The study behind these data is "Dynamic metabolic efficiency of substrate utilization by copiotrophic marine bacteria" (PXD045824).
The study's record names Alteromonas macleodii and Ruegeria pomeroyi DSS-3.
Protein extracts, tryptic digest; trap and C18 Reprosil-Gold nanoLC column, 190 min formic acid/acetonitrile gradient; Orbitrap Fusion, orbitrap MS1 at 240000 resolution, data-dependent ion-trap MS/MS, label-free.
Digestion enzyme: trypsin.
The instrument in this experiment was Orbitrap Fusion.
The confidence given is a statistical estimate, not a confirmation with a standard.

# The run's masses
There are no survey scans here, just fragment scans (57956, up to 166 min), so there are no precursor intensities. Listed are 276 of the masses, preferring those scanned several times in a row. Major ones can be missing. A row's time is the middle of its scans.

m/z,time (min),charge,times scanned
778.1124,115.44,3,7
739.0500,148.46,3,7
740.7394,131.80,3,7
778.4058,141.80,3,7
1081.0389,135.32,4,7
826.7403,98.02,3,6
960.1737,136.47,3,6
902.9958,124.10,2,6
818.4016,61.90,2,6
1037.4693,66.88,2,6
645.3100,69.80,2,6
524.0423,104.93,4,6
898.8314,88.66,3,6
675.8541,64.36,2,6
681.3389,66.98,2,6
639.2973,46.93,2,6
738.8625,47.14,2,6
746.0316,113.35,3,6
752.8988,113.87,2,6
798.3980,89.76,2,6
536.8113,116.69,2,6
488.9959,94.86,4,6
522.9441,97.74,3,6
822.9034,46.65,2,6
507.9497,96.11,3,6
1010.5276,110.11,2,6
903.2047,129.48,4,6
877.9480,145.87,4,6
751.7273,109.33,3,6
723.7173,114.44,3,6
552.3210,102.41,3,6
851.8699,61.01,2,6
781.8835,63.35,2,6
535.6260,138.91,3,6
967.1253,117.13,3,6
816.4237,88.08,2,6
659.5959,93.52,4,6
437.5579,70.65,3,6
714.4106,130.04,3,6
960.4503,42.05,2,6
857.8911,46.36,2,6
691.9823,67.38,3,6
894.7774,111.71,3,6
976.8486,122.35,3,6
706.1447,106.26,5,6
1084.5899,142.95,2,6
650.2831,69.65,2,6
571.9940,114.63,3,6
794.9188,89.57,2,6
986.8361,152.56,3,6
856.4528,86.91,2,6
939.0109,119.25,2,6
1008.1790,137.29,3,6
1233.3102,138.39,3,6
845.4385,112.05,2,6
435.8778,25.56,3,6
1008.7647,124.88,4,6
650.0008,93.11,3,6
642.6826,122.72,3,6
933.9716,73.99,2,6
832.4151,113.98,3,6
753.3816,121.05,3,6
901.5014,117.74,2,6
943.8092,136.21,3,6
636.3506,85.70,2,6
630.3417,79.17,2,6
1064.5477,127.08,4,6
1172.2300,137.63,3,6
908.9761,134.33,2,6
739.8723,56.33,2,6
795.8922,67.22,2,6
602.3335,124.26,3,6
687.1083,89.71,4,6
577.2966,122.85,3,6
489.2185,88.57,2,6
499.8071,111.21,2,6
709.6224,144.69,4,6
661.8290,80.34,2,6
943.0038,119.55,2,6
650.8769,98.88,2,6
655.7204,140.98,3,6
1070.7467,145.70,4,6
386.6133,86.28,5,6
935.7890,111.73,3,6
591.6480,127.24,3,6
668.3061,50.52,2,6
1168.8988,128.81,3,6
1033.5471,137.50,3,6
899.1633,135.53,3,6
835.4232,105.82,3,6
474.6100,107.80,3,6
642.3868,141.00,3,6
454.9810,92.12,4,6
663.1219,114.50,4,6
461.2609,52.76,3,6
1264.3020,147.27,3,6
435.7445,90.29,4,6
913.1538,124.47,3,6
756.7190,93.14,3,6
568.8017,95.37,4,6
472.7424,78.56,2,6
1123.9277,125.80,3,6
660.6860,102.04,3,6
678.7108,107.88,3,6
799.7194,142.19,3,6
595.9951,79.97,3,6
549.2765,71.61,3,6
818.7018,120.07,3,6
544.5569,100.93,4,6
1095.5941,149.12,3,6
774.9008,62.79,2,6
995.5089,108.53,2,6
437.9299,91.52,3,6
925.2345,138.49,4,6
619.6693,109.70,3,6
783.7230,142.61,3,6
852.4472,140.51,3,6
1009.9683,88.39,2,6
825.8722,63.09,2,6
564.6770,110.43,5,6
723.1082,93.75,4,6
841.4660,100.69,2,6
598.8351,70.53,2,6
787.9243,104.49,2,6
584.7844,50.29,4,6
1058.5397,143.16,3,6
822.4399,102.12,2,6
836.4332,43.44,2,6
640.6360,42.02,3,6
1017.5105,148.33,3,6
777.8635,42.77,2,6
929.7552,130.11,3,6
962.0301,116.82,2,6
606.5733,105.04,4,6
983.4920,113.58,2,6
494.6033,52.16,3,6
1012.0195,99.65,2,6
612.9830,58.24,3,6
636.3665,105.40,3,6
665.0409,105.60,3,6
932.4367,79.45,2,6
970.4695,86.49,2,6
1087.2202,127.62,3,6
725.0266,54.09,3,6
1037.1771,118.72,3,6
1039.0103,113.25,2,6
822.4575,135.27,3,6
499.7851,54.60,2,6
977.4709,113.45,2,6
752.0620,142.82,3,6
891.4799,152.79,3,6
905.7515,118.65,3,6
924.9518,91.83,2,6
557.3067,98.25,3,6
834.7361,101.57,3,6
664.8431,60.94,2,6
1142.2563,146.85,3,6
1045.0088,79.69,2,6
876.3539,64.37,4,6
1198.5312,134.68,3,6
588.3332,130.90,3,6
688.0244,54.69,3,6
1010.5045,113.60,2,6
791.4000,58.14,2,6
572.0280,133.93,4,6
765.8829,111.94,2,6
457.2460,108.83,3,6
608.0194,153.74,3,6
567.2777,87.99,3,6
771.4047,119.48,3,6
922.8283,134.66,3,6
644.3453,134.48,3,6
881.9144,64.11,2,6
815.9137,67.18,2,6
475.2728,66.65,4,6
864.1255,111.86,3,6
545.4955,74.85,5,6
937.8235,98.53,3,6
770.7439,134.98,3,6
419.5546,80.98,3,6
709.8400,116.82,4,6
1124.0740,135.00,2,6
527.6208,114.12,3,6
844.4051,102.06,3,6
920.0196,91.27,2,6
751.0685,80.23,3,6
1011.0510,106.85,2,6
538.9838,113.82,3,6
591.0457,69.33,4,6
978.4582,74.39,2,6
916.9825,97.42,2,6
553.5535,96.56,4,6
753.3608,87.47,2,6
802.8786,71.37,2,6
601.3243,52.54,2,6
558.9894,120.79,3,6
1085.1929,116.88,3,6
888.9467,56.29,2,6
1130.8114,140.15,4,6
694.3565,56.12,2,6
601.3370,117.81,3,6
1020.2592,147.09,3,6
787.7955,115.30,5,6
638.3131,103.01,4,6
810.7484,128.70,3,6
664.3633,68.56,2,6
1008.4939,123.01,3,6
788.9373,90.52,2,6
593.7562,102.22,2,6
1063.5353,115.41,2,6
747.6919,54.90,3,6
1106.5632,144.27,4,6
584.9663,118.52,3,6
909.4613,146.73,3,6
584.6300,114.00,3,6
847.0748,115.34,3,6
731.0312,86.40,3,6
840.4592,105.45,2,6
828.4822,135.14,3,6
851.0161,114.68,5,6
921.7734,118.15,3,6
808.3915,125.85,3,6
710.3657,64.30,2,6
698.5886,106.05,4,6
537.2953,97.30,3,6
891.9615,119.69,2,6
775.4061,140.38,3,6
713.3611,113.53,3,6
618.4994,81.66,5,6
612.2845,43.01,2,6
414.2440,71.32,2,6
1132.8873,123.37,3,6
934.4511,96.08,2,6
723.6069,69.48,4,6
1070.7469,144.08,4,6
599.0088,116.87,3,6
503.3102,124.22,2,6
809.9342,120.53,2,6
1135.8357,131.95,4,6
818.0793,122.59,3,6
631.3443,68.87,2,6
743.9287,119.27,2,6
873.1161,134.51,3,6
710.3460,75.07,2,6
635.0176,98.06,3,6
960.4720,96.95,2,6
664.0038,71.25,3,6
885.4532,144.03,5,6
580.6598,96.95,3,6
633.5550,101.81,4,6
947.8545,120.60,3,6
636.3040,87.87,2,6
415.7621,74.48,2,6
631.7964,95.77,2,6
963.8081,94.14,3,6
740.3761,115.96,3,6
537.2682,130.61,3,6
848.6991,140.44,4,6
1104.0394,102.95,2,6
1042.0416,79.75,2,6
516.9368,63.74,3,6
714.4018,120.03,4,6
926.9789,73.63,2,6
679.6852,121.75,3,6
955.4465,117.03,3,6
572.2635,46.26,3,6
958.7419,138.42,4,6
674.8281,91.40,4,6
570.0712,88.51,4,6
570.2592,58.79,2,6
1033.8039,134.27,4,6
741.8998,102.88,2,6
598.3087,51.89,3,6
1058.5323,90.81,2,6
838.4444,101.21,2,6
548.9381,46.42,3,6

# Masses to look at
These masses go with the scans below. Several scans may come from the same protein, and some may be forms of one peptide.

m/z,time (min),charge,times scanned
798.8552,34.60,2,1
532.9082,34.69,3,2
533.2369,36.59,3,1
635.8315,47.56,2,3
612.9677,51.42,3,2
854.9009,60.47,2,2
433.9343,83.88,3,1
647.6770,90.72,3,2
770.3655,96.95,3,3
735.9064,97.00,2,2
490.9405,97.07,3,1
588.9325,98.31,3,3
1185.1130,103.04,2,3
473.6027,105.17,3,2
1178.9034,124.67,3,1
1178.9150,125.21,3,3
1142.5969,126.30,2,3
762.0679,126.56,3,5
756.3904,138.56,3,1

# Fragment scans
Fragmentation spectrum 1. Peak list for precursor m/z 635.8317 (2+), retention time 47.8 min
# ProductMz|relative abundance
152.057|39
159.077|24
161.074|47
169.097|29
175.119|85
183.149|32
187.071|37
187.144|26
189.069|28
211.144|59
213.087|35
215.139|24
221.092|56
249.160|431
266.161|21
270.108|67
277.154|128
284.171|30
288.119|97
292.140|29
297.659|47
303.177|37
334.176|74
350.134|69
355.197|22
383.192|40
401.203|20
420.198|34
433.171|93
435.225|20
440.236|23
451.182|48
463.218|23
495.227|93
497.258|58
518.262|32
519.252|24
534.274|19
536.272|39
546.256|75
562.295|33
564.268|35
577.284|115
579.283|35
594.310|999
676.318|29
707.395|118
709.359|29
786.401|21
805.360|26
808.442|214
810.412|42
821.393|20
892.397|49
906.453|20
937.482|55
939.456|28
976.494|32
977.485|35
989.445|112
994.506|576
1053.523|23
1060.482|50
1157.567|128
Assignment: IYGETIPGHQR
Reliability: secure, 99%
Labelled peaks: 175.119: y1+, 303.177: y2+, 440.236: y3+, 497.258: y4+, 594.310: y5+, 297.659: y5++, 707.395: y6+, 808.442: y7+, 937.482: y8+, 994.506: y9+, 1157.567: y10+, 579.283: y10++, 277.154: b2+, 334.176: b3+, 463.218: b4+, 564.268: b5+, 577.284: y5-NH3+, 976.494: y9-H2O+, 977.485: y9-NH3+, 546.256: b5-H2O+, 249.160: a2+, 435.225: a4+, 536.272: a5+, 159.077: internal GE-CO, 183.149: internal IP-CO, 187.071: internal GE, 187.144: internal TI-CO, 211.144: internal IP, 215.139: internal TI, 221.092: internal YG, 270.108: internal GET-H2O, 288.119: internal GET, 292.140: internal PGH, 350.134: internal YGE, 401.203: internal GETI, 420.198: internal PGHQ, 451.182: internal YGET

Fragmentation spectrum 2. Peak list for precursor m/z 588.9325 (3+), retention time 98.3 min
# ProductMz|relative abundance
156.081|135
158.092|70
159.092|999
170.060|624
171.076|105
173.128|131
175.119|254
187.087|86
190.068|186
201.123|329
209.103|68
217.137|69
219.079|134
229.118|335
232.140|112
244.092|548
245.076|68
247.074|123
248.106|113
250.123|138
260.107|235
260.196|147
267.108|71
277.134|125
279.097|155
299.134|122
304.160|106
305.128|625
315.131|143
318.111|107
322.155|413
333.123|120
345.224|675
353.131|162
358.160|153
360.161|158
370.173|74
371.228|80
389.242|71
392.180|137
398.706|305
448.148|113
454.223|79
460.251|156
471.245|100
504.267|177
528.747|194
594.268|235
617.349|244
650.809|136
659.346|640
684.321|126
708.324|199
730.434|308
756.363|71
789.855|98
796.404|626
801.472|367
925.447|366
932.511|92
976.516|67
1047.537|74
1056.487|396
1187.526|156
Assignment: WYDLMMEHAQDLGR
Reliability: secure, 99%
Labelled peaks: 175.119: y1+, 232.140: y2+, 345.224: y3+, 460.251: y4+, 659.346: y6+, 796.404: y7+, 398.706: y7++, 925.447: y8+, 1056.487: y9+, 528.747: y9++, 1187.526: y10+, 594.268: y10++, 650.809: y11++, 708.324: y12++, 789.855: y13++, 158.092: y1-NH3+, 454.223: y8-H2O++, 322.155: a2+, 201.123: internal DL-CO, 209.103: internal HA, 229.118: internal DL, 244.092: internal QD, 267.108: internal EH, 279.097: internal YD, 315.131: internal AQD, 360.161: internal DLM, 392.180: internal YDL, 159.092: imm(W)

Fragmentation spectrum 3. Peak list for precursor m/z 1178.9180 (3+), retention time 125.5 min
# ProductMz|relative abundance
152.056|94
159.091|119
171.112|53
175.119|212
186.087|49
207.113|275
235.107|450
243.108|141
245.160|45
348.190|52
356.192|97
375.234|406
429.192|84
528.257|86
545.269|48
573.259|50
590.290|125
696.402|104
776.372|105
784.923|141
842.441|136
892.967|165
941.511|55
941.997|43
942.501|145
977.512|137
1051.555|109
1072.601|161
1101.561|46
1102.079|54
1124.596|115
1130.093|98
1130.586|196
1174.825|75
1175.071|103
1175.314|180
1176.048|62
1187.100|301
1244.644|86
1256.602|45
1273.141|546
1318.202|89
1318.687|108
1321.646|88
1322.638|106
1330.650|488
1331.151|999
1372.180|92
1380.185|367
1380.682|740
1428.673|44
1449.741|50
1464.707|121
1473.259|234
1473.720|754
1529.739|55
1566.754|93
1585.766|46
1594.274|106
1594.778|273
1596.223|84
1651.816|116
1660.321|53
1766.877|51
Assignment: AYIGGQWVDGDNGTFAVTNPARGDVIAEVADLSR
Reliability: probable, 90%
Labelled peaks: 175.119: y1+, 375.234: y3+, 1072.601: y10+, 1244.644: y12+, 784.923: y15++, 941.997: y18++, 977.512: y19++, 1101.561: y21++, 1130.093: y22++, 1187.100: y23++, 1273.141: y25++, 1330.650: y26++, 1380.185: y27++, 1594.274: y31++, 235.107: b2+, 348.190: b3+, 590.290: b6+, 776.372: b7+, 842.441: y8-H2O+, 1766.877: y17-NH3+, 1321.646: y26-H2O++, 1464.707: y28-NH3++, 1585.766: y31-NH3++, 573.259: b6-NH3+, 207.113: a2+, 171.112: internal IG, 186.087: internal GQ, 243.108: internal GGQ, 356.192: internal IGGQ, 159.091: imm(W), 1130.586: y22++ isotope, 1331.151: y26++ isotope, 1380.682: y27++ isotope, 1594.778: y31++ isotope

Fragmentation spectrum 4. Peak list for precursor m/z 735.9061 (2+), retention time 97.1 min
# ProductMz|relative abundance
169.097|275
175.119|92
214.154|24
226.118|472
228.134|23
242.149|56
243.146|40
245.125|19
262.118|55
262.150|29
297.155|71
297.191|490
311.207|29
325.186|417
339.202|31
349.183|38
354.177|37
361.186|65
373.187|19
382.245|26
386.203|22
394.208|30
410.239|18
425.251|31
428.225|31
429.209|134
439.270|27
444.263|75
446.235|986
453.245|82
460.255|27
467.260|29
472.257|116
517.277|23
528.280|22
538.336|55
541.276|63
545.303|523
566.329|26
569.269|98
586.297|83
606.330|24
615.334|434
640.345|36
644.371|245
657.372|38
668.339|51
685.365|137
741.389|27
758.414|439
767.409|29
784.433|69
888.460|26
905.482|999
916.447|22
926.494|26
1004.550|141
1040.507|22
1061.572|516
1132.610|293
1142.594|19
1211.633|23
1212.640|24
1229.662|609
Assignment: AGIPAGVFNVVPSSR
Reliability: secure, 99%
Labelled peaks: 175.119: y1+, 262.150: y2+, 349.183: y3+, 446.235: y4+, 545.303: y5+, 644.371: y6+, 758.414: y7+, 905.482: y8+, 453.245: y8++, 1004.550: y9+, 1061.572: y10+, 1132.610: y11+, 1229.662: y12+, 615.334: y12++, 242.149: b3+, 339.202: b4+, 410.239: b5+, 467.260: b6+, 566.329: b7+, 245.125: y2-NH3+, 428.225: y4-H2O+, 429.209: y4-NH3+, 528.280: y5-NH3+, 741.389: y7-NH3+, 888.460: y8-NH3+, 1212.640: y12-NH3+, 606.330: y12-H2O++, 214.154: a3+, 311.207: a4+, 382.245: a5+, 538.336: a7+, 169.097: internal PA, 226.118: internal PAG, 228.134: internal AGV, 262.118: internal FN, 325.186: internal PAGV, 361.186: internal VFN, 460.255: internal VFNV, 472.257: internal PAGVF, 586.297: internal PAGVFN

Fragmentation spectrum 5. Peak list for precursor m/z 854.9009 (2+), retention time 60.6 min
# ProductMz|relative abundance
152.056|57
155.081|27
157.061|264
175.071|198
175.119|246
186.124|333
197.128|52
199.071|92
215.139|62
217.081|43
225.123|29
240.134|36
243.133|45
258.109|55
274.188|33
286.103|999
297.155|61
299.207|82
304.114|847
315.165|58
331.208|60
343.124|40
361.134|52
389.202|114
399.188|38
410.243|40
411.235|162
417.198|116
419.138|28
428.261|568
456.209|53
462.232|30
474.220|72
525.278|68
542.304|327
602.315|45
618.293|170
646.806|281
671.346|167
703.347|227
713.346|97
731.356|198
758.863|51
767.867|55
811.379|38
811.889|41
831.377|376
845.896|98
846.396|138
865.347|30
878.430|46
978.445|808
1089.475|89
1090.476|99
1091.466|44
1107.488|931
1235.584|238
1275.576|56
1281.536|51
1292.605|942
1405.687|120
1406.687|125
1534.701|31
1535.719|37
Assignment: SSEIGKEFC(+57.02)ENPGVR
Reliability: secure, 99%
Labelled peaks: 175.119: y1+, 274.188: y2+, 331.208: y3+, 428.261: y4+, 542.304: y5+, 671.346: y6+, 831.377: y7+, 978.445: y8+, 1107.488: y9+, 1235.584: y10+, 618.293: y10++, 1292.605: y11+, 646.806: y11++, 1405.687: y12+, 703.347: y12++, 767.867: y13++, 811.379: y14++, 175.071: b2+, 304.114: b3+, 417.198: b4+, 474.220: b5+, 602.315: b6+, 731.356: b7+, 878.430: b8+, 1281.536: b11+, 411.235: y4-NH3+, 525.278: y5-NH3+, 1089.475: y9-H2O+, 1275.576: y11-NH3+, 758.863: y13-H2O++, 157.061: b2-H2O+, 286.103: b3-H2O+, 399.188: b4-H2O+, 456.209: b5-H2O+, 713.346: b7-H2O+, 389.202: a4+, 845.896: precursor-H2O++, 155.081: internal PG, 186.124: internal GK, 199.071: internal SE-H2O, 215.139: internal EI-CO, 217.081: internal SE, 225.123: internal EI-H2O, 243.133: internal EI, 297.155: internal GKE-H2O, 299.207: internal IGK, 315.165: internal GKE, 462.232: internal GKEF, 846.396: precursor-H2O++ isotope, 1090.476: y9-H2O+ isotope, 1406.687: y12+ isotope

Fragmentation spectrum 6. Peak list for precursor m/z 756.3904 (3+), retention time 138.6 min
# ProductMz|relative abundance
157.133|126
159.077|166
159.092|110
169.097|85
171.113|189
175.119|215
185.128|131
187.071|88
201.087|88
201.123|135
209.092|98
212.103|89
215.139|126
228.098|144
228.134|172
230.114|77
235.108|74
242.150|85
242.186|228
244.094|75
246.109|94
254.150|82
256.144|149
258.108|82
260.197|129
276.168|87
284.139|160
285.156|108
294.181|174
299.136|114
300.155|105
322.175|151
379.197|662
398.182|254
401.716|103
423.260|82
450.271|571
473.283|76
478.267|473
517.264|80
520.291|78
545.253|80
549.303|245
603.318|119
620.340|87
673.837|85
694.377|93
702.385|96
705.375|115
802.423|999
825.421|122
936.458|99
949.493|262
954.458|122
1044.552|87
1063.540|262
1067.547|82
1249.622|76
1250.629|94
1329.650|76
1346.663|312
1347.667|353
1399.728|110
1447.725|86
Assignment: (-17.03)-QPIGVAASITPWNFPNAMITR
Reliability: secure, 99%
Labelled peaks: 175.119: y1+, 276.168: y2+, 520.291: y4+, 705.375: y6+, 802.423: y7+, 401.716: y7++, 949.493: y8+, 1063.540: y9+, 1249.622: y10+, 1346.663: y11+, 673.837: y11++, 1447.725: y12+, 209.092: b2+, 322.175: b3+, 379.197: b4+, 478.267: b5+, 549.303: b6+, 620.340: b7+, 1329.650: y11-NH3+, 603.318: b7-NH3+, 294.181: a3+, 450.271: a5+, 159.077: internal AS, 171.113: internal IG, 201.123: internal SI, 212.103: internal PN, 215.139: internal IT, 228.134: internal GVA, 230.114: internal AAS, 242.150: internal VAA, 256.144: internal PW-CO, 284.139: internal PW, 398.182: internal PWN, 545.253: internal PWNF, 159.092: imm(W), 1250.629: y10+ isotope, 1347.667: y11+ isotope

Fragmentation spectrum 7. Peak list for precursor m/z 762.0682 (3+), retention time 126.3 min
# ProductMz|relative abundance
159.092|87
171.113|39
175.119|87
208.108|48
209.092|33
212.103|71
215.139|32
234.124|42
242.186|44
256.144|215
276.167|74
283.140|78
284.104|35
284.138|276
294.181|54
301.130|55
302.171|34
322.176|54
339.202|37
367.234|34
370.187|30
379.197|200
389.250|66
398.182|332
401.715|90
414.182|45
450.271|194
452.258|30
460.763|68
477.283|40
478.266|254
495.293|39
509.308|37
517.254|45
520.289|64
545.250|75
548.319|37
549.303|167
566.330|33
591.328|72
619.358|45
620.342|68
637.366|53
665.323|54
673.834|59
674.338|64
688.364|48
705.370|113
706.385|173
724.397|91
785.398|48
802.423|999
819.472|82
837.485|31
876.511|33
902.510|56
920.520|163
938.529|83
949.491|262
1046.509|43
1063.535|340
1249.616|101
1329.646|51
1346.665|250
Relative to scan 6, the neutral mass is about 17.03 Da heavier. Shared peaks include that scan's y6+, y7+, y7++, y8+, y9+, y10+, y11+ and y11++. Moved by the same mass: that scan's b3+ to 339.202, b5+ to 495.293, b6+ to 566.330, b7+ to 637.366.
Assignment: QPIGVAASITPWNFPNAMITR
Reliability: secure, 99%
Labelled peaks: 175.119: y1+, 276.167: y2+, 389.250: y3+, 520.289: y4+, 591.328: y5+, 705.370: y6+, 802.423: y7+, 401.715: y7++, 949.491: y8+, 1063.535: y9+, 1249.616: y10+, 1346.665: y11+, 673.834: y11++, 339.202: b3+, 495.293: b5+, 566.330: b6+, 637.366: b7+, 724.397: b8+, 837.485: b9+, 938.529: b10+, 785.398: y7-NH3+, 1046.509: y9-NH3+, 1329.646: y11-NH3+, 665.323: y11-NH3++, 208.108: b2-H2O+, 209.092: b2-NH3+, 322.176: b3-NH3+, 379.197: b4-NH3+, 477.283: b5-H2O+, 478.266: b5-NH3+, 548.319: b6-H2O+, 549.303: b6-NH3+, 619.358: b7-H2O+, 620.342: b7-NH3+, 706.385: b8-H2O+, 819.472: b9-H2O+, 920.520: b10-H2O+, 171.113: internal IG, 212.103: internal PN, 215.139: internal IT, 256.144: internal PW-CO, 283.140: internal PNA, 284.138: internal PW, 301.130: internal WN, 302.171: internal SIT, 367.234: internal PIGV, 398.182: internal PWN, 414.182: internal PNAM, 509.308: internal PIGVAA, 545.250: internal PWNF, 159.092: imm(W), 674.338: y11++ isotope

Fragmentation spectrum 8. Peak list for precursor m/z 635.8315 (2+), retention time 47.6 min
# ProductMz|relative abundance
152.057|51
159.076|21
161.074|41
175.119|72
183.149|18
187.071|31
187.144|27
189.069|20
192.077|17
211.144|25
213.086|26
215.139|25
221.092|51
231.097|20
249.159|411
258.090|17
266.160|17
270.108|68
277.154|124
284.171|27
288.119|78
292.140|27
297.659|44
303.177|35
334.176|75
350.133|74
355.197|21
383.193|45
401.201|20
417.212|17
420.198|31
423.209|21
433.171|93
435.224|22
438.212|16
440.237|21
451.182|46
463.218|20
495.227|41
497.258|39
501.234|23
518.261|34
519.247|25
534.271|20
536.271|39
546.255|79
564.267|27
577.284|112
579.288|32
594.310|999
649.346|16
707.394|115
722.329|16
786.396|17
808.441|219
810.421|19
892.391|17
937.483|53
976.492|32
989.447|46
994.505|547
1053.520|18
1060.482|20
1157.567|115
Same precursor as scan 1 and at about the same time. The peaks in common include that scan's y5+, y5++, y6+, y7+, y8+, y9+, y10+ and y10++.
Assignment: IYGETIPGHQR
Reliability: secure, 99%
Labelled peaks: 175.119: y1+, 303.177: y2+, 440.237: y3+, 497.258: y4+, 594.310: y5+, 297.659: y5++, 707.394: y6+, 808.441: y7+, 937.483: y8+, 994.505: y9+, 1157.567: y10+, 579.288: y10++, 277.154: b2+, 334.176: b3+, 463.218: b4+, 564.267: b5+, 423.209: y3-NH3+, 577.284: y5-NH3+, 976.492: y9-H2O+, 546.255: b5-H2O+, 249.159: a2+, 435.224: a4+, 536.271: a5+, 159.076: internal GE-CO, 183.149: internal IP-CO, 187.071: internal GE, 187.144: internal TI-CO, 211.144: internal IP, 213.086: internal ET-H2O, 215.139: internal TI, 221.092: internal YG, 231.097: internal ET, 270.108: internal GET-H2O, 288.119: internal GET, 292.140: internal PGH, 350.133: internal YGE, 401.201: internal GETI, 420.198: internal PGHQ, 451.182: internal YGET

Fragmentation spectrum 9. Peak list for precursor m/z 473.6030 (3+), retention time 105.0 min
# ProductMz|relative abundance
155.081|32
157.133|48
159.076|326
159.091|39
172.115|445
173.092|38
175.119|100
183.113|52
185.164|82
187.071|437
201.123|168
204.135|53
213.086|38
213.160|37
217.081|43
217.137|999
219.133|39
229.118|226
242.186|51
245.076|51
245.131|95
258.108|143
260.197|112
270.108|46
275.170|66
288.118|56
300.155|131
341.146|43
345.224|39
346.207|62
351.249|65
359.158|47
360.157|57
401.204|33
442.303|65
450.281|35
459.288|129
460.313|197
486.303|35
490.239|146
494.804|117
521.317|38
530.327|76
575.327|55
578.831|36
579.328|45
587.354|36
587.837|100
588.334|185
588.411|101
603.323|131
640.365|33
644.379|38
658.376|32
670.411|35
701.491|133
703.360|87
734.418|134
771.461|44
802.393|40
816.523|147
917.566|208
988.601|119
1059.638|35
Assignment: MLDAATDLKSLLK
Reliability: secure, 99%
Labelled peaks: 260.197: y2+, 460.313: y4+, 588.411: y5+, 701.491: y6+, 351.249: y6++, 816.523: y7+, 917.566: y8+, 459.288: y8++, 988.601: y9+, 494.804: y9++, 1059.638: y10+, 530.327: y10++, 587.837: y11++, 644.379: y12++, 245.131: b2+, 360.157: b3+, 242.186: y2-H2O+, 442.303: y4-H2O+, 450.281: y8-H2O++, 521.317: y10-H2O++, 578.831: y11-H2O++, 579.328: y11-NH3++, 217.137: a2+, 155.081: internal AT-H2O, 159.076: internal DA-CO, 173.092: internal AT, 183.113: internal SL-H2O, 187.071: internal DA, 201.123: internal SL, 217.081: internal TD, 229.118: internal LD, 258.108: internal DAA, 270.108: internal ATD-H2O, 288.118: internal ATD, 300.155: internal LDA, 359.158: internal DAAT, 401.204: internal ATDL

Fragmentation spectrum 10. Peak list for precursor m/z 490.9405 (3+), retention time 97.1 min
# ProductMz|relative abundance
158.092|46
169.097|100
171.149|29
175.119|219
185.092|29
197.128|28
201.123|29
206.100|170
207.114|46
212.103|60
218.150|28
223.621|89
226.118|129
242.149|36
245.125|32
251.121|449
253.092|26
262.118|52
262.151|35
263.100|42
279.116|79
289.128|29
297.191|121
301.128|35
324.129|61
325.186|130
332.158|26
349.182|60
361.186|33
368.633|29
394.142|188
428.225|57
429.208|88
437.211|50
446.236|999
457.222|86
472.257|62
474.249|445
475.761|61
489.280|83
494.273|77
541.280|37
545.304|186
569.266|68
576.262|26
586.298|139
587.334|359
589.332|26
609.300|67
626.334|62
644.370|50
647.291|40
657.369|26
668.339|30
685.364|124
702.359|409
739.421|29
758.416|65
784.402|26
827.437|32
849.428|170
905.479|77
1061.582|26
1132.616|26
The same neutral mass as scan 4, at another charge and at about the same time. The peaks in common include scan 4's y3+, y4+, y5+, y6+, y7+, y8+, y10+ and y11+.
Assignment: AGIPAGVFNVVPSSR
Reliability: secure, 99%
Labelled peaks: 175.119: y1+, 262.151: y2+, 349.182: y3+, 446.236: y4+, 223.621: y4++, 545.304: y5+, 644.370: y6+, 758.416: y7+, 905.479: y8+, 1061.582: y10+, 1132.616: y11+, 242.149: b3+, 827.437: b9+, 158.092: y1-NH3+, 245.125: y2-NH3+, 332.158: y3-NH3+, 428.225: y4-H2O+, 429.208: y4-NH3+, 494.273: y9-NH3++, 226.118: internal PAG, 325.186: internal PAGV, 361.186: internal VFN, 472.257: internal PAGVF, 586.298: internal PAGVFN

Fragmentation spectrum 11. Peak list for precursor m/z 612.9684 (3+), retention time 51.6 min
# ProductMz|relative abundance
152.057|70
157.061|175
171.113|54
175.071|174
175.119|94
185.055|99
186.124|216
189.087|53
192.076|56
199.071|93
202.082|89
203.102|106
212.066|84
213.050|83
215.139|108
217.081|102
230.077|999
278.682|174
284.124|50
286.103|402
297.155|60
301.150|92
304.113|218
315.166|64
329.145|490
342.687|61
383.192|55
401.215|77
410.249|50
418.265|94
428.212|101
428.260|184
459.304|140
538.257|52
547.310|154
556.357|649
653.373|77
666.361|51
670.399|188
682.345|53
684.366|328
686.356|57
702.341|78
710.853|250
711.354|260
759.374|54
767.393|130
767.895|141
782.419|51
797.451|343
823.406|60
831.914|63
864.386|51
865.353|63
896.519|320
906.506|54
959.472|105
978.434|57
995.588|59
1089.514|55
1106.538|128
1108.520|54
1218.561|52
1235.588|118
Compared with scan 5, the neutral mass is about 128.10 Da heavier. Shared peaks include scan 5's b2+ and b3+. Shifted by that mass: scan 5's y3+ to 459.304 (y4+ here), y4+ to 556.357 (y5+ here), y5+ to 670.399 (y6+ here), y7+ to 959.472 (y8+ here), y8+ to 1106.538 (y9+ here).
Assignment: SSEIGKEFC(+57.02)ENPGVRK
Reliability: secure, 99%
Labelled peaks: 459.304: y4+, 556.357: y5+, 278.682: y5++, 670.399: y6+, 959.472: y8+, 1106.538: y9+, 1235.588: y10+, 682.345: y11++, 710.853: y12++, 767.393: y13++, 831.914: y14++, 175.071: b2+, 304.113: b3+, 653.373: y6-NH3+, 782.419: y7-NH3+, 1089.514: y9-NH3+, 1218.561: y10-NH3+, 702.341: y12-NH3++, 823.406: y14-NH3++, 157.061: b2-H2O+, 286.103: b3-H2O+, 297.155: internal GKE-H2O, 315.166: internal GKE, 410.249: internal PGVR, 711.354: y12++ isotope, 767.895: y13++ isotope
Likely co-fragmented peptide: DNVVIHEGTLK (2+, m/z 612.83): 230.077: b2+, 329.145: b3+, 418.265: y4+, 428.212: b4+, 547.310: y5+, 684.366: y6+, 797.451: y7+, 896.519: y8+, 995.588: y9+

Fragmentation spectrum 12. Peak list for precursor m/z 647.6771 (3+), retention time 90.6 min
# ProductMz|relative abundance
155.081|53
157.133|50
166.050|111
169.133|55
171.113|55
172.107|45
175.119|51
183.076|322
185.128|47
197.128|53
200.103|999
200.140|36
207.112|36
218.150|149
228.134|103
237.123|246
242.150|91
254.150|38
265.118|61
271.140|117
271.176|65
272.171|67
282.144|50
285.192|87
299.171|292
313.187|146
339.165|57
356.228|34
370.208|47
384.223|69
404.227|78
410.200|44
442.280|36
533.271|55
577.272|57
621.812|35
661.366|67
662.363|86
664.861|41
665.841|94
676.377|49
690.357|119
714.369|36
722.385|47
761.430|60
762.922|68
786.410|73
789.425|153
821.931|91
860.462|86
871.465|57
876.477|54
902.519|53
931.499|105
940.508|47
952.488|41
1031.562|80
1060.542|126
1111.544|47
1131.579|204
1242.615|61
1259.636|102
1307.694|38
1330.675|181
Assignment: AQVAGAIAQAEAAQKEWAK
Reliability: secure, 99%
Labelled peaks: 218.150: y2+, 404.227: y3+, 533.271: y4+, 661.366: y5+, 789.425: y6+, 860.462: y7+, 931.499: y8+, 1060.542: y9+, 1131.579: y10+, 1259.636: y11+, 1330.675: y12+, 665.841: y12++, 722.385: y13++, 786.410: y15++, 821.931: y16++, 871.465: y17++, 200.103: b2+, 299.171: b3+, 370.208: b4+, 200.140: y2-H2O+, 1242.615: y11-NH3+, 621.812: y11-NH3++, 183.076: b2-NH3+, 282.144: b3-NH3+, 410.200: b5-NH3+, 172.107: a2+, 271.176: a3+, 157.133: internal AI-CO, 171.113: internal VA, 185.128: internal AI, 228.134: internal QV, 242.150: internal GAI, 271.140: internal AQA, 313.187: internal IAQ, 384.223: internal AIAQ

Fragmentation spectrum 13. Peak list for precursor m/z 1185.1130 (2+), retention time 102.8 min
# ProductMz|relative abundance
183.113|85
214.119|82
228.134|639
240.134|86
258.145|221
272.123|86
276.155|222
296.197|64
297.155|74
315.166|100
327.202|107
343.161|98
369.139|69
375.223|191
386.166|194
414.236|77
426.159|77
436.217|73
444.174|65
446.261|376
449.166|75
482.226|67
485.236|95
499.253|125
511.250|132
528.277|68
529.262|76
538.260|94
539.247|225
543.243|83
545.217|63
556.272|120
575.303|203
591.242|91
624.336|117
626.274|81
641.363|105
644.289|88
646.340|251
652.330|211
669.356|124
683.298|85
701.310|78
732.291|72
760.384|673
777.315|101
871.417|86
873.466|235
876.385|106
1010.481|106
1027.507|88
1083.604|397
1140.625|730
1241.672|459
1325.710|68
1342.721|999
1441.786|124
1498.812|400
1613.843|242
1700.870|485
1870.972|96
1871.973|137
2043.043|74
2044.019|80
Assignment: LNVGDGLSDGVTTGPLINAEAVEK
Reliability: secure, 99%
Labelled peaks: 276.155: y2+, 375.223: y3+, 446.261: y4+, 575.303: y5+, 646.340: y6+, 760.384: y7+, 873.466: y8+, 1083.604: y10+, 1140.625: y11+, 1241.672: y12+, 1342.721: y13+, 1441.786: y14+, 1498.812: y15+, 1613.843: y16+, 1700.870: y17+, 1870.972: y19+, 228.134: b2+, 327.202: b3+, 499.253: b5+, 556.272: b6+, 669.356: b7+, 871.417: b9+, 1027.507: b11+, 258.145: y2-H2O+, 482.226: b5-NH3+, 538.260: b6-H2O+, 539.247: b6-NH3+, 652.330: b7-NH3+, 1010.481: b11-NH3+, 528.277: a6+, 641.363: a7+, 214.119: internal NV, 272.123: internal VGD, 343.161: internal GDGL, 386.166: internal NVGD, 1871.973: y19+ isotope

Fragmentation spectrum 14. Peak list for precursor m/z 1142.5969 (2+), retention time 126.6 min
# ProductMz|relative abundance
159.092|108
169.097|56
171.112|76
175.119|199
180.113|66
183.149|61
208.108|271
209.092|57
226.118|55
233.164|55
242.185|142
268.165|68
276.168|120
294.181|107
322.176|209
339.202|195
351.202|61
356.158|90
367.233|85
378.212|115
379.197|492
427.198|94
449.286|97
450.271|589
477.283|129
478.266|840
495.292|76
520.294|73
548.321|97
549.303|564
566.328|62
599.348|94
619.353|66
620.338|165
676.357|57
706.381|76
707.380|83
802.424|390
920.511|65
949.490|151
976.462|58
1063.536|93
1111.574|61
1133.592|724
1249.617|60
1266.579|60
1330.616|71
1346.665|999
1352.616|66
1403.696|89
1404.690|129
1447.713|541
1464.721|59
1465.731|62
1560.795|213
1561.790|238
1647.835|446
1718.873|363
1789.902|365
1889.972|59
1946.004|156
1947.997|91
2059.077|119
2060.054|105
The same neutral mass as scan 7, in a different charge state and at about the same time. Shared peaks include that scan's y1+, y2+, y4+, y7+, y8+, y9+, y10+ and y11+.
Assignment: QPIGVAASITPWNFPNAMITR
Reliability: secure, 99%
Labelled peaks: 175.119: y1+, 276.168: y2+, 520.294: y4+, 802.424: y7+, 949.490: y8+, 1063.536: y9+, 1249.617: y10+, 1346.665: y11+, 1447.713: y12+, 1560.795: y13+, 1647.835: y14+, 1718.873: y15+, 1789.902: y16+, 1946.004: y18+, 2059.077: y19+, 226.118: b2+, 339.202: b3+, 495.292: b5+, 566.328: b6+, 208.108: b2-H2O+, 209.092: b2-NH3+, 322.176: b3-NH3+, 378.212: b4-H2O+, 379.197: b4-NH3+, 477.283: b5-H2O+, 478.266: b5-NH3+, 548.321: b6-H2O+, 549.303: b6-NH3+, 619.353: b7-H2O+, 620.338: b7-NH3+, 706.381: b8-H2O+, 707.380: b8-NH3+, 920.511: b10-H2O+, 1465.731: b14-NH3+, 1133.592: precursor-H2O++, 171.112: internal IG, 268.165: internal PIG, 367.233: internal PIGV, 159.092: imm(W), 1561.790: y13+ isotope

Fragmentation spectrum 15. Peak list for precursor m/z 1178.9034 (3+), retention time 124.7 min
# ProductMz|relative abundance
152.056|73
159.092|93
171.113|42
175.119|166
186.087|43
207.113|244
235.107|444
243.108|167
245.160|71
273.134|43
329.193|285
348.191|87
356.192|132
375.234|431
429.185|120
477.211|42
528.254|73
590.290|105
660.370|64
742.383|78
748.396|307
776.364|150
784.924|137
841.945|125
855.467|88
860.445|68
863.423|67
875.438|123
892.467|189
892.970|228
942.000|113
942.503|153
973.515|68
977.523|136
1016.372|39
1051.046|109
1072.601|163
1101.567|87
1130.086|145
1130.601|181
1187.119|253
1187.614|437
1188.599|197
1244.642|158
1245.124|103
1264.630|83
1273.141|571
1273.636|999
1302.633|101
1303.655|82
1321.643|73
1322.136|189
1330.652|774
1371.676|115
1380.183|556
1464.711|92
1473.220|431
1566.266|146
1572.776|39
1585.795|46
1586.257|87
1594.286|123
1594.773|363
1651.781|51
Same precursor as scan 3. The peaks in common include scan 3's y19++, y21++, y22++, y23++, y25++, y26++, y27++ and y31++.
Assignment: AYIGGQWVDGDNGTFAVTNPARGDVIAEVADLSR
Reliability: probable, 90%
Labelled peaks: 175.119: y1+, 375.234: y3+, 660.370: y6+, 860.445: y8+, 973.515: y9+, 1072.601: y10+, 1187.614: y11+, 1244.642: y12+, 784.924: y15++, 841.945: y16++, 892.467: y17++, 942.000: y18++, 977.523: y19++, 1051.046: y20++, 1101.567: y21++, 1130.086: y22++, 1187.119: y23++, 1273.141: y25++, 1330.652: y26++, 1380.183: y27++, 1473.220: y28++, 1594.286: y31++, 235.107: b2+, 348.191: b3+, 590.290: b6+, 776.364: b7+, 875.438: b8+, 1264.630: y25-NH3++, 1321.643: y26-H2O++, 1322.136: y26-NH3++, 1371.676: y27-NH3++, 1464.711: y28-NH3++, 207.113: a2+, 171.113: internal IG, 186.087: internal GQ, 243.108: internal GGQ, 356.192: internal IGGQ, 429.185: internal GGQW, 159.092: imm(W), 892.970: y17++ isotope, 942.503: y18++ isotope, 1273.636: y25++ isotope

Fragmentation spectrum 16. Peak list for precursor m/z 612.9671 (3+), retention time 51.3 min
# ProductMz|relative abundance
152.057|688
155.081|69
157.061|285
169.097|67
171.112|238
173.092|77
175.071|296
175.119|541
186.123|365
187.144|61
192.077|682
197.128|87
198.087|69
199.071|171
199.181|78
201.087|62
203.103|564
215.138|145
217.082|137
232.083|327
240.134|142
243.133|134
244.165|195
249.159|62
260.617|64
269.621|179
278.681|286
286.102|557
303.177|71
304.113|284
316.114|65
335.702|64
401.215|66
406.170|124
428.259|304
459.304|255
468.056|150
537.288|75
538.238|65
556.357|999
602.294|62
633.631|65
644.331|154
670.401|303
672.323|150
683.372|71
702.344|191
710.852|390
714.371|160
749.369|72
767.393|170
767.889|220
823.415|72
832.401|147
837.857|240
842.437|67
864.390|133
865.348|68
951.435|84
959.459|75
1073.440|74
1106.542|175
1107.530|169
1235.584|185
Same precursor as scan 11 and at about the same time. Recurring here: scan 11's y5+, y5++, y6+, y8+, y9+, y10+, y12++ and y13++.
Assignment: SSEIGKEFC(+57.02)ENPGVRK
Reliability: secure, 99%
Labelled peaks: 459.304: y4+, 556.357: y5+, 278.681: y5++, 670.401: y6+, 335.702: y6++, 959.459: y8+, 1106.542: y9+, 1235.584: y10+, 710.852: y12++, 767.393: y13++, 175.071: b2+, 304.113: b3+, 702.344: y12-NH3++, 823.415: y14-NH3++, 157.061: b2-H2O+, 286.102: b3-H2O+, 767.889: y13++ isotope

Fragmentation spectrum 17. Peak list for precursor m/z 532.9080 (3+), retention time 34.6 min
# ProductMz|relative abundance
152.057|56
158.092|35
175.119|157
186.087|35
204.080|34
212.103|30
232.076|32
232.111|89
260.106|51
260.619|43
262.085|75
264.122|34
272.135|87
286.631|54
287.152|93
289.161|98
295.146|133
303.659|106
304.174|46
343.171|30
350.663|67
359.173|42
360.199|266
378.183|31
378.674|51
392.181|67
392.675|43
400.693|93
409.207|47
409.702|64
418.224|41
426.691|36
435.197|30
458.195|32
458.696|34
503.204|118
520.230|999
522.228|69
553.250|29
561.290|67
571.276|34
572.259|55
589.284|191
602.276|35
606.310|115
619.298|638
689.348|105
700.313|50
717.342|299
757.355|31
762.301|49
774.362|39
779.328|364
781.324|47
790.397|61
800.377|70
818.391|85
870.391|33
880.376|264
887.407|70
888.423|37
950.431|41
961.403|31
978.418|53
Assignment: FRNNGQTC(+57.02)VC(+57.02)ANR
Reliability: secure, 99%
Labelled peaks: 175.119: y1+, 289.161: y2+, 360.199: y3+, 520.230: y4+, 260.619: y4++, 619.298: y5+, 779.328: y6+, 880.376: y7+, 304.174: b2+, 418.224: b3+, 589.284: b5+, 295.146: b5++, 717.342: b6+, 359.173: b6++, 818.391: b7+, 409.702: b7++, 978.418: b8+, 158.092: y1-NH3+, 272.135: y2-NH3+, 343.171: y3-NH3+, 503.204: y4-NH3+, 602.276: y5-NH3+, 762.301: y6-NH3+, 287.152: b2-NH3+, 571.276: b5-H2O+, 572.259: b5-NH3+, 286.631: b5-NH3++, 700.313: b6-NH3+, 350.663: b6-NH3++, 800.377: b7-H2O+, 400.693: b7-H2O++, 961.403: b8-NH3+, 561.290: a5+, 689.348: a6+, 790.397: a7+, 950.431: a8+, 186.087: internal GQ, 204.080: internal C(+57.02)A-CO, 232.076: internal C(+57.02)A, 232.111: internal C(+57.02)V-CO, 260.106: internal C(+57.02)V, 262.085: internal TC(+57.02)

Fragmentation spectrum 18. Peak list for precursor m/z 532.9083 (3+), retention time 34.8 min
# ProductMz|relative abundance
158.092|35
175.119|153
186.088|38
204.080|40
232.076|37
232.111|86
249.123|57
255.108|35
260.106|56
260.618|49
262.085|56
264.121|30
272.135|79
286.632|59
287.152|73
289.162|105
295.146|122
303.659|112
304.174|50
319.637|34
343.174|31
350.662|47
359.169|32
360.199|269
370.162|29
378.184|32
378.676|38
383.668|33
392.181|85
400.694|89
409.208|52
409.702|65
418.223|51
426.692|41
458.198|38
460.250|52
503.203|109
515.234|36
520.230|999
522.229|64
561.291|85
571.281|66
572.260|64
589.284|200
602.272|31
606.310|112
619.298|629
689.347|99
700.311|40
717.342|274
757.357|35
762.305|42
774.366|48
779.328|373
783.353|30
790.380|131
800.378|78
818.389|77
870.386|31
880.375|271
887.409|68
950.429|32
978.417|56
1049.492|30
The same precursor as scan 17 and at about the same time. Recurring here: that scan's y1+, y2+, y3+, y4+, y4++, y5+, y6+ and y7+.
Assignment: FRNNGQTC(+57.02)VC(+57.02)ANR
Reliability: secure, 99%
Labelled peaks: 175.119: y1+, 289.162: y2+, 360.199: y3+, 520.230: y4+, 260.618: y4++, 619.298: y5+, 779.328: y6+, 880.375: y7+, 304.174: b2+, 418.223: b3+, 589.284: b5+, 295.146: b5++, 717.342: b6+, 818.389: b7+, 409.702: b7++, 978.417: b8+, 158.092: y1-NH3+, 272.135: y2-NH3+, 343.174: y3-NH3+, 503.203: y4-NH3+, 602.272: y5-NH3+, 762.305: y6-NH3+, 287.152: b2-NH3+, 515.234: b4-NH3+, 572.260: b5-NH3+, 286.632: b5-NH3++, 700.311: b6-NH3+, 350.662: b6-NH3++, 800.378: b7-H2O+, 400.694: b7-H2O++, 561.291: a5+, 689.347: a6+, 950.429: a8+, 186.088: internal GQ, 204.080: internal C(+57.02)A-CO, 232.076: internal C(+57.02)A, 232.111: internal C(+57.02)V-CO, 260.106: internal C(+57.02)V, 262.085: internal TC(+57.02)

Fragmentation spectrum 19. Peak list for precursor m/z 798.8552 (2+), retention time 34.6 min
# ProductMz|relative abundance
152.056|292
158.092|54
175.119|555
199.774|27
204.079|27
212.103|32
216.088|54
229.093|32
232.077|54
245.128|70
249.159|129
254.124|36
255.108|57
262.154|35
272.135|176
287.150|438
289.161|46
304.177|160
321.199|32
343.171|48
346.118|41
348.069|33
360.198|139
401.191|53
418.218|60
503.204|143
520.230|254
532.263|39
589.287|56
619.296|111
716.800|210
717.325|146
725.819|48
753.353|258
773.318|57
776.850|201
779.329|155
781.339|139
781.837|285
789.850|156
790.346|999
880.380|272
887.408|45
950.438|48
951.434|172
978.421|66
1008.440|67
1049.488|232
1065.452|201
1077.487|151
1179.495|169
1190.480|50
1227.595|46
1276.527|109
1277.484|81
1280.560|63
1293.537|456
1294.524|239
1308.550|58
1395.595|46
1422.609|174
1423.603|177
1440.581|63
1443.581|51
Same neutral mass as scan 17, in a different charge state and at about the same time. The peaks in common include that scan's b8+, y1+, y2+, y3+, y4+, y5+, y6+ and y7+.
Assignment: FRNNGQTC(+57.02)VC(+57.02)ANR
Reliability: probable, 90%
Labelled peaks: 175.119: y1+, 289.161: y2+, 360.198: y3+, 520.230: y4+, 619.296: y5+, 779.329: y6+, 880.380: y7+, 1008.440: y8+, 1065.452: y9+, 1179.495: y10+, 1293.537: y11+, 304.177: b2+, 418.218: b3+, 532.263: b4+, 589.287: b5+, 978.421: b8+, 1077.487: b9+, 1308.550: b11+, 1422.609: b12+, 158.092: y1-NH3+, 272.135: y2-NH3+, 343.171: y3-NH3+, 503.204: y4-NH3+, 1276.527: y11-NH3+, 716.800: y12-NH3++, 287.150: b2-NH3+, 401.191: b3-NH3+, 1049.488: a9+, 1280.560: a11+, 789.850: precursor-H2O++, 790.346: precursor-NH3++, 204.079: internal C(+57.02)A-CO, 229.093: internal NN, 232.077: internal C(+57.02)A, 346.118: internal C(+57.02)AN, 1423.603: b12+ isotope

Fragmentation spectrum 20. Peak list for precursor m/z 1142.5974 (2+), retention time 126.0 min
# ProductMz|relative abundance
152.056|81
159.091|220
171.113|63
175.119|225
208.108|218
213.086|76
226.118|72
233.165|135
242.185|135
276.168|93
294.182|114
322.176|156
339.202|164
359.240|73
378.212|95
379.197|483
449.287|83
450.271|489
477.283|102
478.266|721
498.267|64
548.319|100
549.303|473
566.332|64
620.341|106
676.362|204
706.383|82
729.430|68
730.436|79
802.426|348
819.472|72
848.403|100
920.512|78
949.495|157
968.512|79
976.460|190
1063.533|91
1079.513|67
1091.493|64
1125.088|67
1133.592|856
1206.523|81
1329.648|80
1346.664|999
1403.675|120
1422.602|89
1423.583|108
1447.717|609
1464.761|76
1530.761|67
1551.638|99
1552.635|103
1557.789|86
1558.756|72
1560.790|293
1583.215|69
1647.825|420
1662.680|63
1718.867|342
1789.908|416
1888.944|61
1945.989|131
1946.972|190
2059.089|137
Same precursor as scan 14. Recurring here: scan 14's y11+, y12+, y13+, y14+, y15+, y16+, y18+ and y19+.
Assignment: QPIGVAASITPWNFPNAMITR
Reliability: secure, 99%
Labelled peaks: 175.119: y1+, 276.168: y2+, 802.426: y7+, 949.495: y8+, 1063.533: y9+, 1346.664: y11+, 1447.717: y12+, 1560.790: y13+, 1647.825: y14+, 1718.867: y15+, 1789.908: y16+, 1888.944: y17+, 1945.989: y18+, 2059.089: y19+, 226.118: b2+, 339.202: b3+, 566.332: b6+, 1329.648: y11-NH3+, 208.108: b2-H2O+, 322.176: b3-NH3+, 378.212: b4-H2O+, 379.197: b4-NH3+, 477.283: b5-H2O+, 478.266: b5-NH3+, 548.319: b6-H2O+, 549.303: b6-NH3+, 620.341: b7-NH3+, 706.383: b8-H2O+, 819.472: b9-H2O+, 920.512: b10-H2O+, 1464.761: b14-H2O+, 1133.592: precursor-H2O++, 171.113: internal IG, 498.267: internal ITPW, 159.091: imm(W)

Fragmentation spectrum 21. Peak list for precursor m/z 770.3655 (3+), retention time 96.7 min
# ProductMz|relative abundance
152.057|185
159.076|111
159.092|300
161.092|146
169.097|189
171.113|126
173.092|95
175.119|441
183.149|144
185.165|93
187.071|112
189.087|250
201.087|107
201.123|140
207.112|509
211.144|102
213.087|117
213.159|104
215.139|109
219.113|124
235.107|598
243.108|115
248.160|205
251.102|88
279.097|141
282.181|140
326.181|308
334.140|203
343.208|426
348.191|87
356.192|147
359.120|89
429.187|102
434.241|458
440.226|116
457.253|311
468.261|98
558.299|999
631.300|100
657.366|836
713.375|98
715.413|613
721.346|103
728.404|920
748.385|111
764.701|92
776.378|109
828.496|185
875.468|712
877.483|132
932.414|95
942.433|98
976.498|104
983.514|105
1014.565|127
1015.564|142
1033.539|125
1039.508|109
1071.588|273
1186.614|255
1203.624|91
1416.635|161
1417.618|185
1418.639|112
Compared with scan 15, this peptide measures about 1225.61 Da lighter. Recurring here: scan 15's b2+, b3+, b7+ and y1+.
Assignment: AYIGGQWVDGDNGTFAVTNPAR
Reliability: probable, 90%
Labelled peaks: 175.119: y1+, 343.208: y3+, 457.253: y4+, 558.299: y5+, 657.366: y6+, 728.404: y7+, 875.468: y8+, 1033.539: y10+, 235.107: b2+, 348.191: b3+, 776.378: b7+, 326.181: y3-NH3+, 440.226: y4-NH3+, 356.192: y7-NH3++, 207.112: a2+, 159.076: internal GT, 169.097: internal PA, 171.113: internal IG, 201.123: internal VT, 219.113: internal FA, 243.108: internal GGQ, 429.187: internal GGQW, 159.092: imm(W)

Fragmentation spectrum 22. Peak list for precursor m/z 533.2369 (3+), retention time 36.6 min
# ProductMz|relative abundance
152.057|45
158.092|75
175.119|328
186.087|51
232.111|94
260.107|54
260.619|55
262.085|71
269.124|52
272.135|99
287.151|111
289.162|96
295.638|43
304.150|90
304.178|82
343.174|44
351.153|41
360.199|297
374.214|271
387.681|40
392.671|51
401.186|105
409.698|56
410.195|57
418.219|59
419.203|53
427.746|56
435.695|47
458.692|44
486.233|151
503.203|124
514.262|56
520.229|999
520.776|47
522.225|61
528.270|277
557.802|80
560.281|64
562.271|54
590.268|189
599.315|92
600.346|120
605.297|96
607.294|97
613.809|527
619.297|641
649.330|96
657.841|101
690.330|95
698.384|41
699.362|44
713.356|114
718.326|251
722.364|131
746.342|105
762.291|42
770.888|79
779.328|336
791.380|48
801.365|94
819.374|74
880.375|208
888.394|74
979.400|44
Compared with scan 18, this peptide measures about 0.99 Da heavier. Recurring here: that scan's y1+, y2+, y3+, y4+, y4++, y5+, y6+ and y7+. Shifted by that mass, divided by the ion's charge: that scan's b5+ to 590.268, b5++ to 295.638, b6+ to 718.326, b7+ to 819.374, b7++ to 410.195.
Assignment: FRNN(+0.98)GQTC(+57.02)VC(+57.02)ANR
Reliability: favoured, 75%
Close rivals: FRN(+0.98)NGQTC(+57.02)VC(+57.02)ANR (outside chance, 20%)
These differ only in where the modification sits.
Labelled peaks (first sequence): 175.119: y1+, 289.162: y2+, 360.199: y3+, 520.229: y4+, 260.619: y4++, 619.297: y5+, 779.328: y6+, 880.375: y7+, 304.178: b2+, 418.219: b3+, 590.268: b5+, 295.638: b5++, 718.326: b6+, 819.374: b7+, 410.195: b7++, 979.400: b8+, 158.092: y1-NH3+, 272.135: y2-NH3+, 343.174: y3-NH3+, 503.203: y4-NH3+, 287.151: b2-NH3+, 351.153: b6-NH3++, 801.365: b7-H2O+, 562.271: a5+, 690.330: a6+, 791.380: a7+, 186.087: internal GQ, 232.111: internal C(+57.02)V-CO, 260.107: internal C(+57.02)V, 262.085: internal TC(+57.02)

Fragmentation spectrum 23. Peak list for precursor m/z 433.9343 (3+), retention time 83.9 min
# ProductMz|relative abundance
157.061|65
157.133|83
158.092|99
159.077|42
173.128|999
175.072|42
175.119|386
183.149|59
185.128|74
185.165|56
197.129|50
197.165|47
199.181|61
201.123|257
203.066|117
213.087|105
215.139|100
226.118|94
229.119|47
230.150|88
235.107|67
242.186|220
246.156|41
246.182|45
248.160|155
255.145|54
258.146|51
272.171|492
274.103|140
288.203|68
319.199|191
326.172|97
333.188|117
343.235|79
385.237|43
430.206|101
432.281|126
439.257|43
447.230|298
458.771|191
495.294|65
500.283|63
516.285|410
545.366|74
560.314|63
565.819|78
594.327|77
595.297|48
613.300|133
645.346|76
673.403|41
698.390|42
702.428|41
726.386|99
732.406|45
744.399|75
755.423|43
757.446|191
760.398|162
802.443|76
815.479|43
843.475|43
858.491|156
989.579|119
Assignment: SLLKTPDLLATK
Reliability: secure, 99%
Labelled peaks: 248.160: y2+, 319.199: y3+, 432.281: y4+, 545.366: y5+, 757.446: y7+, 858.491: y8+, 201.123: b2+, 755.423: b7+, 230.150: y2-H2O+, 173.128: a2+, 326.172: internal PDL, 343.235: internal LKT, 439.257: internal PDLL

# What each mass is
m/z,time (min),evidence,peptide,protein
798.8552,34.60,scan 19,FRNNGQTC(+57.02)VC(+57.02)ANR,gabD-2
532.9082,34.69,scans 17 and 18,FRNNGQTC(+57.02)VC(+57.02)ANR,gabD-2
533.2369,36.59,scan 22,FRNN(+0.98)GQTC(+57.02)VC(+57.02)ANR (site uncertain),gabD-2
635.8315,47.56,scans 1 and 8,IYGETIPGHQR,gabD-2
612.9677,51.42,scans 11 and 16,SSEIGKEFC(+57.02)ENPGVRK,gabD-2
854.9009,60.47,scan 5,SSEIGKEFC(+57.02)ENPGVR,gabD-2
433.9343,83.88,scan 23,SLLKTPDLLATK,gabD-2
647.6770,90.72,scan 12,AQVAGAIAQAEAAQKEWAK,gabD-2
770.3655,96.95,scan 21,AYIGGQWVDGDNGTFAVTNPAR,gabD-2
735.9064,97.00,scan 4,AGIPAGVFNVVPSSR,gabD-2
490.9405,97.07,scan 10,AGIPAGVFNVVPSSR,gabD-2
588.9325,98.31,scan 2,WYDLMMEHAQDLGR,gabD-2
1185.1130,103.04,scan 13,LNVGDGLSDGVTTGPLINAEAVEK,gabD-2
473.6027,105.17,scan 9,MLDAATDLKSLLK,gabD-2
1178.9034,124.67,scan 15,AYIGGQWVDGDNGTFAVTNPARGDVIAEVADLSR,gabD-2
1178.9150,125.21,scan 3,AYIGGQWVDGDNGTFAVTNPARGDVIAEVADLSR,gabD-2
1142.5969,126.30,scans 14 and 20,QPIGVAASITPWNFPNAMITR,gabD-2
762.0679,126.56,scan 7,QPIGVAASITPWNFPNAMITR,gabD-2
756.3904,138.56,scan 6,(-17.03)-QPIGVAASITPWNFPNAMITR,gabD-2

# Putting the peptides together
- Scans 1, 2, 3, 4, 5, 6, 7, 8, 9, 10, 11, 12, 13, 14, 15, 16, 17, 18, 19, 20, 21, 22 and 23: 13 peptides of Succinate-semialdehyde dehydrogenase (gabD-2, Q5LN84). These scans cover residues 13-86, 99-112, 146-156, 165-185, 219-249, 303-315 and 337-360 of its 503 residues.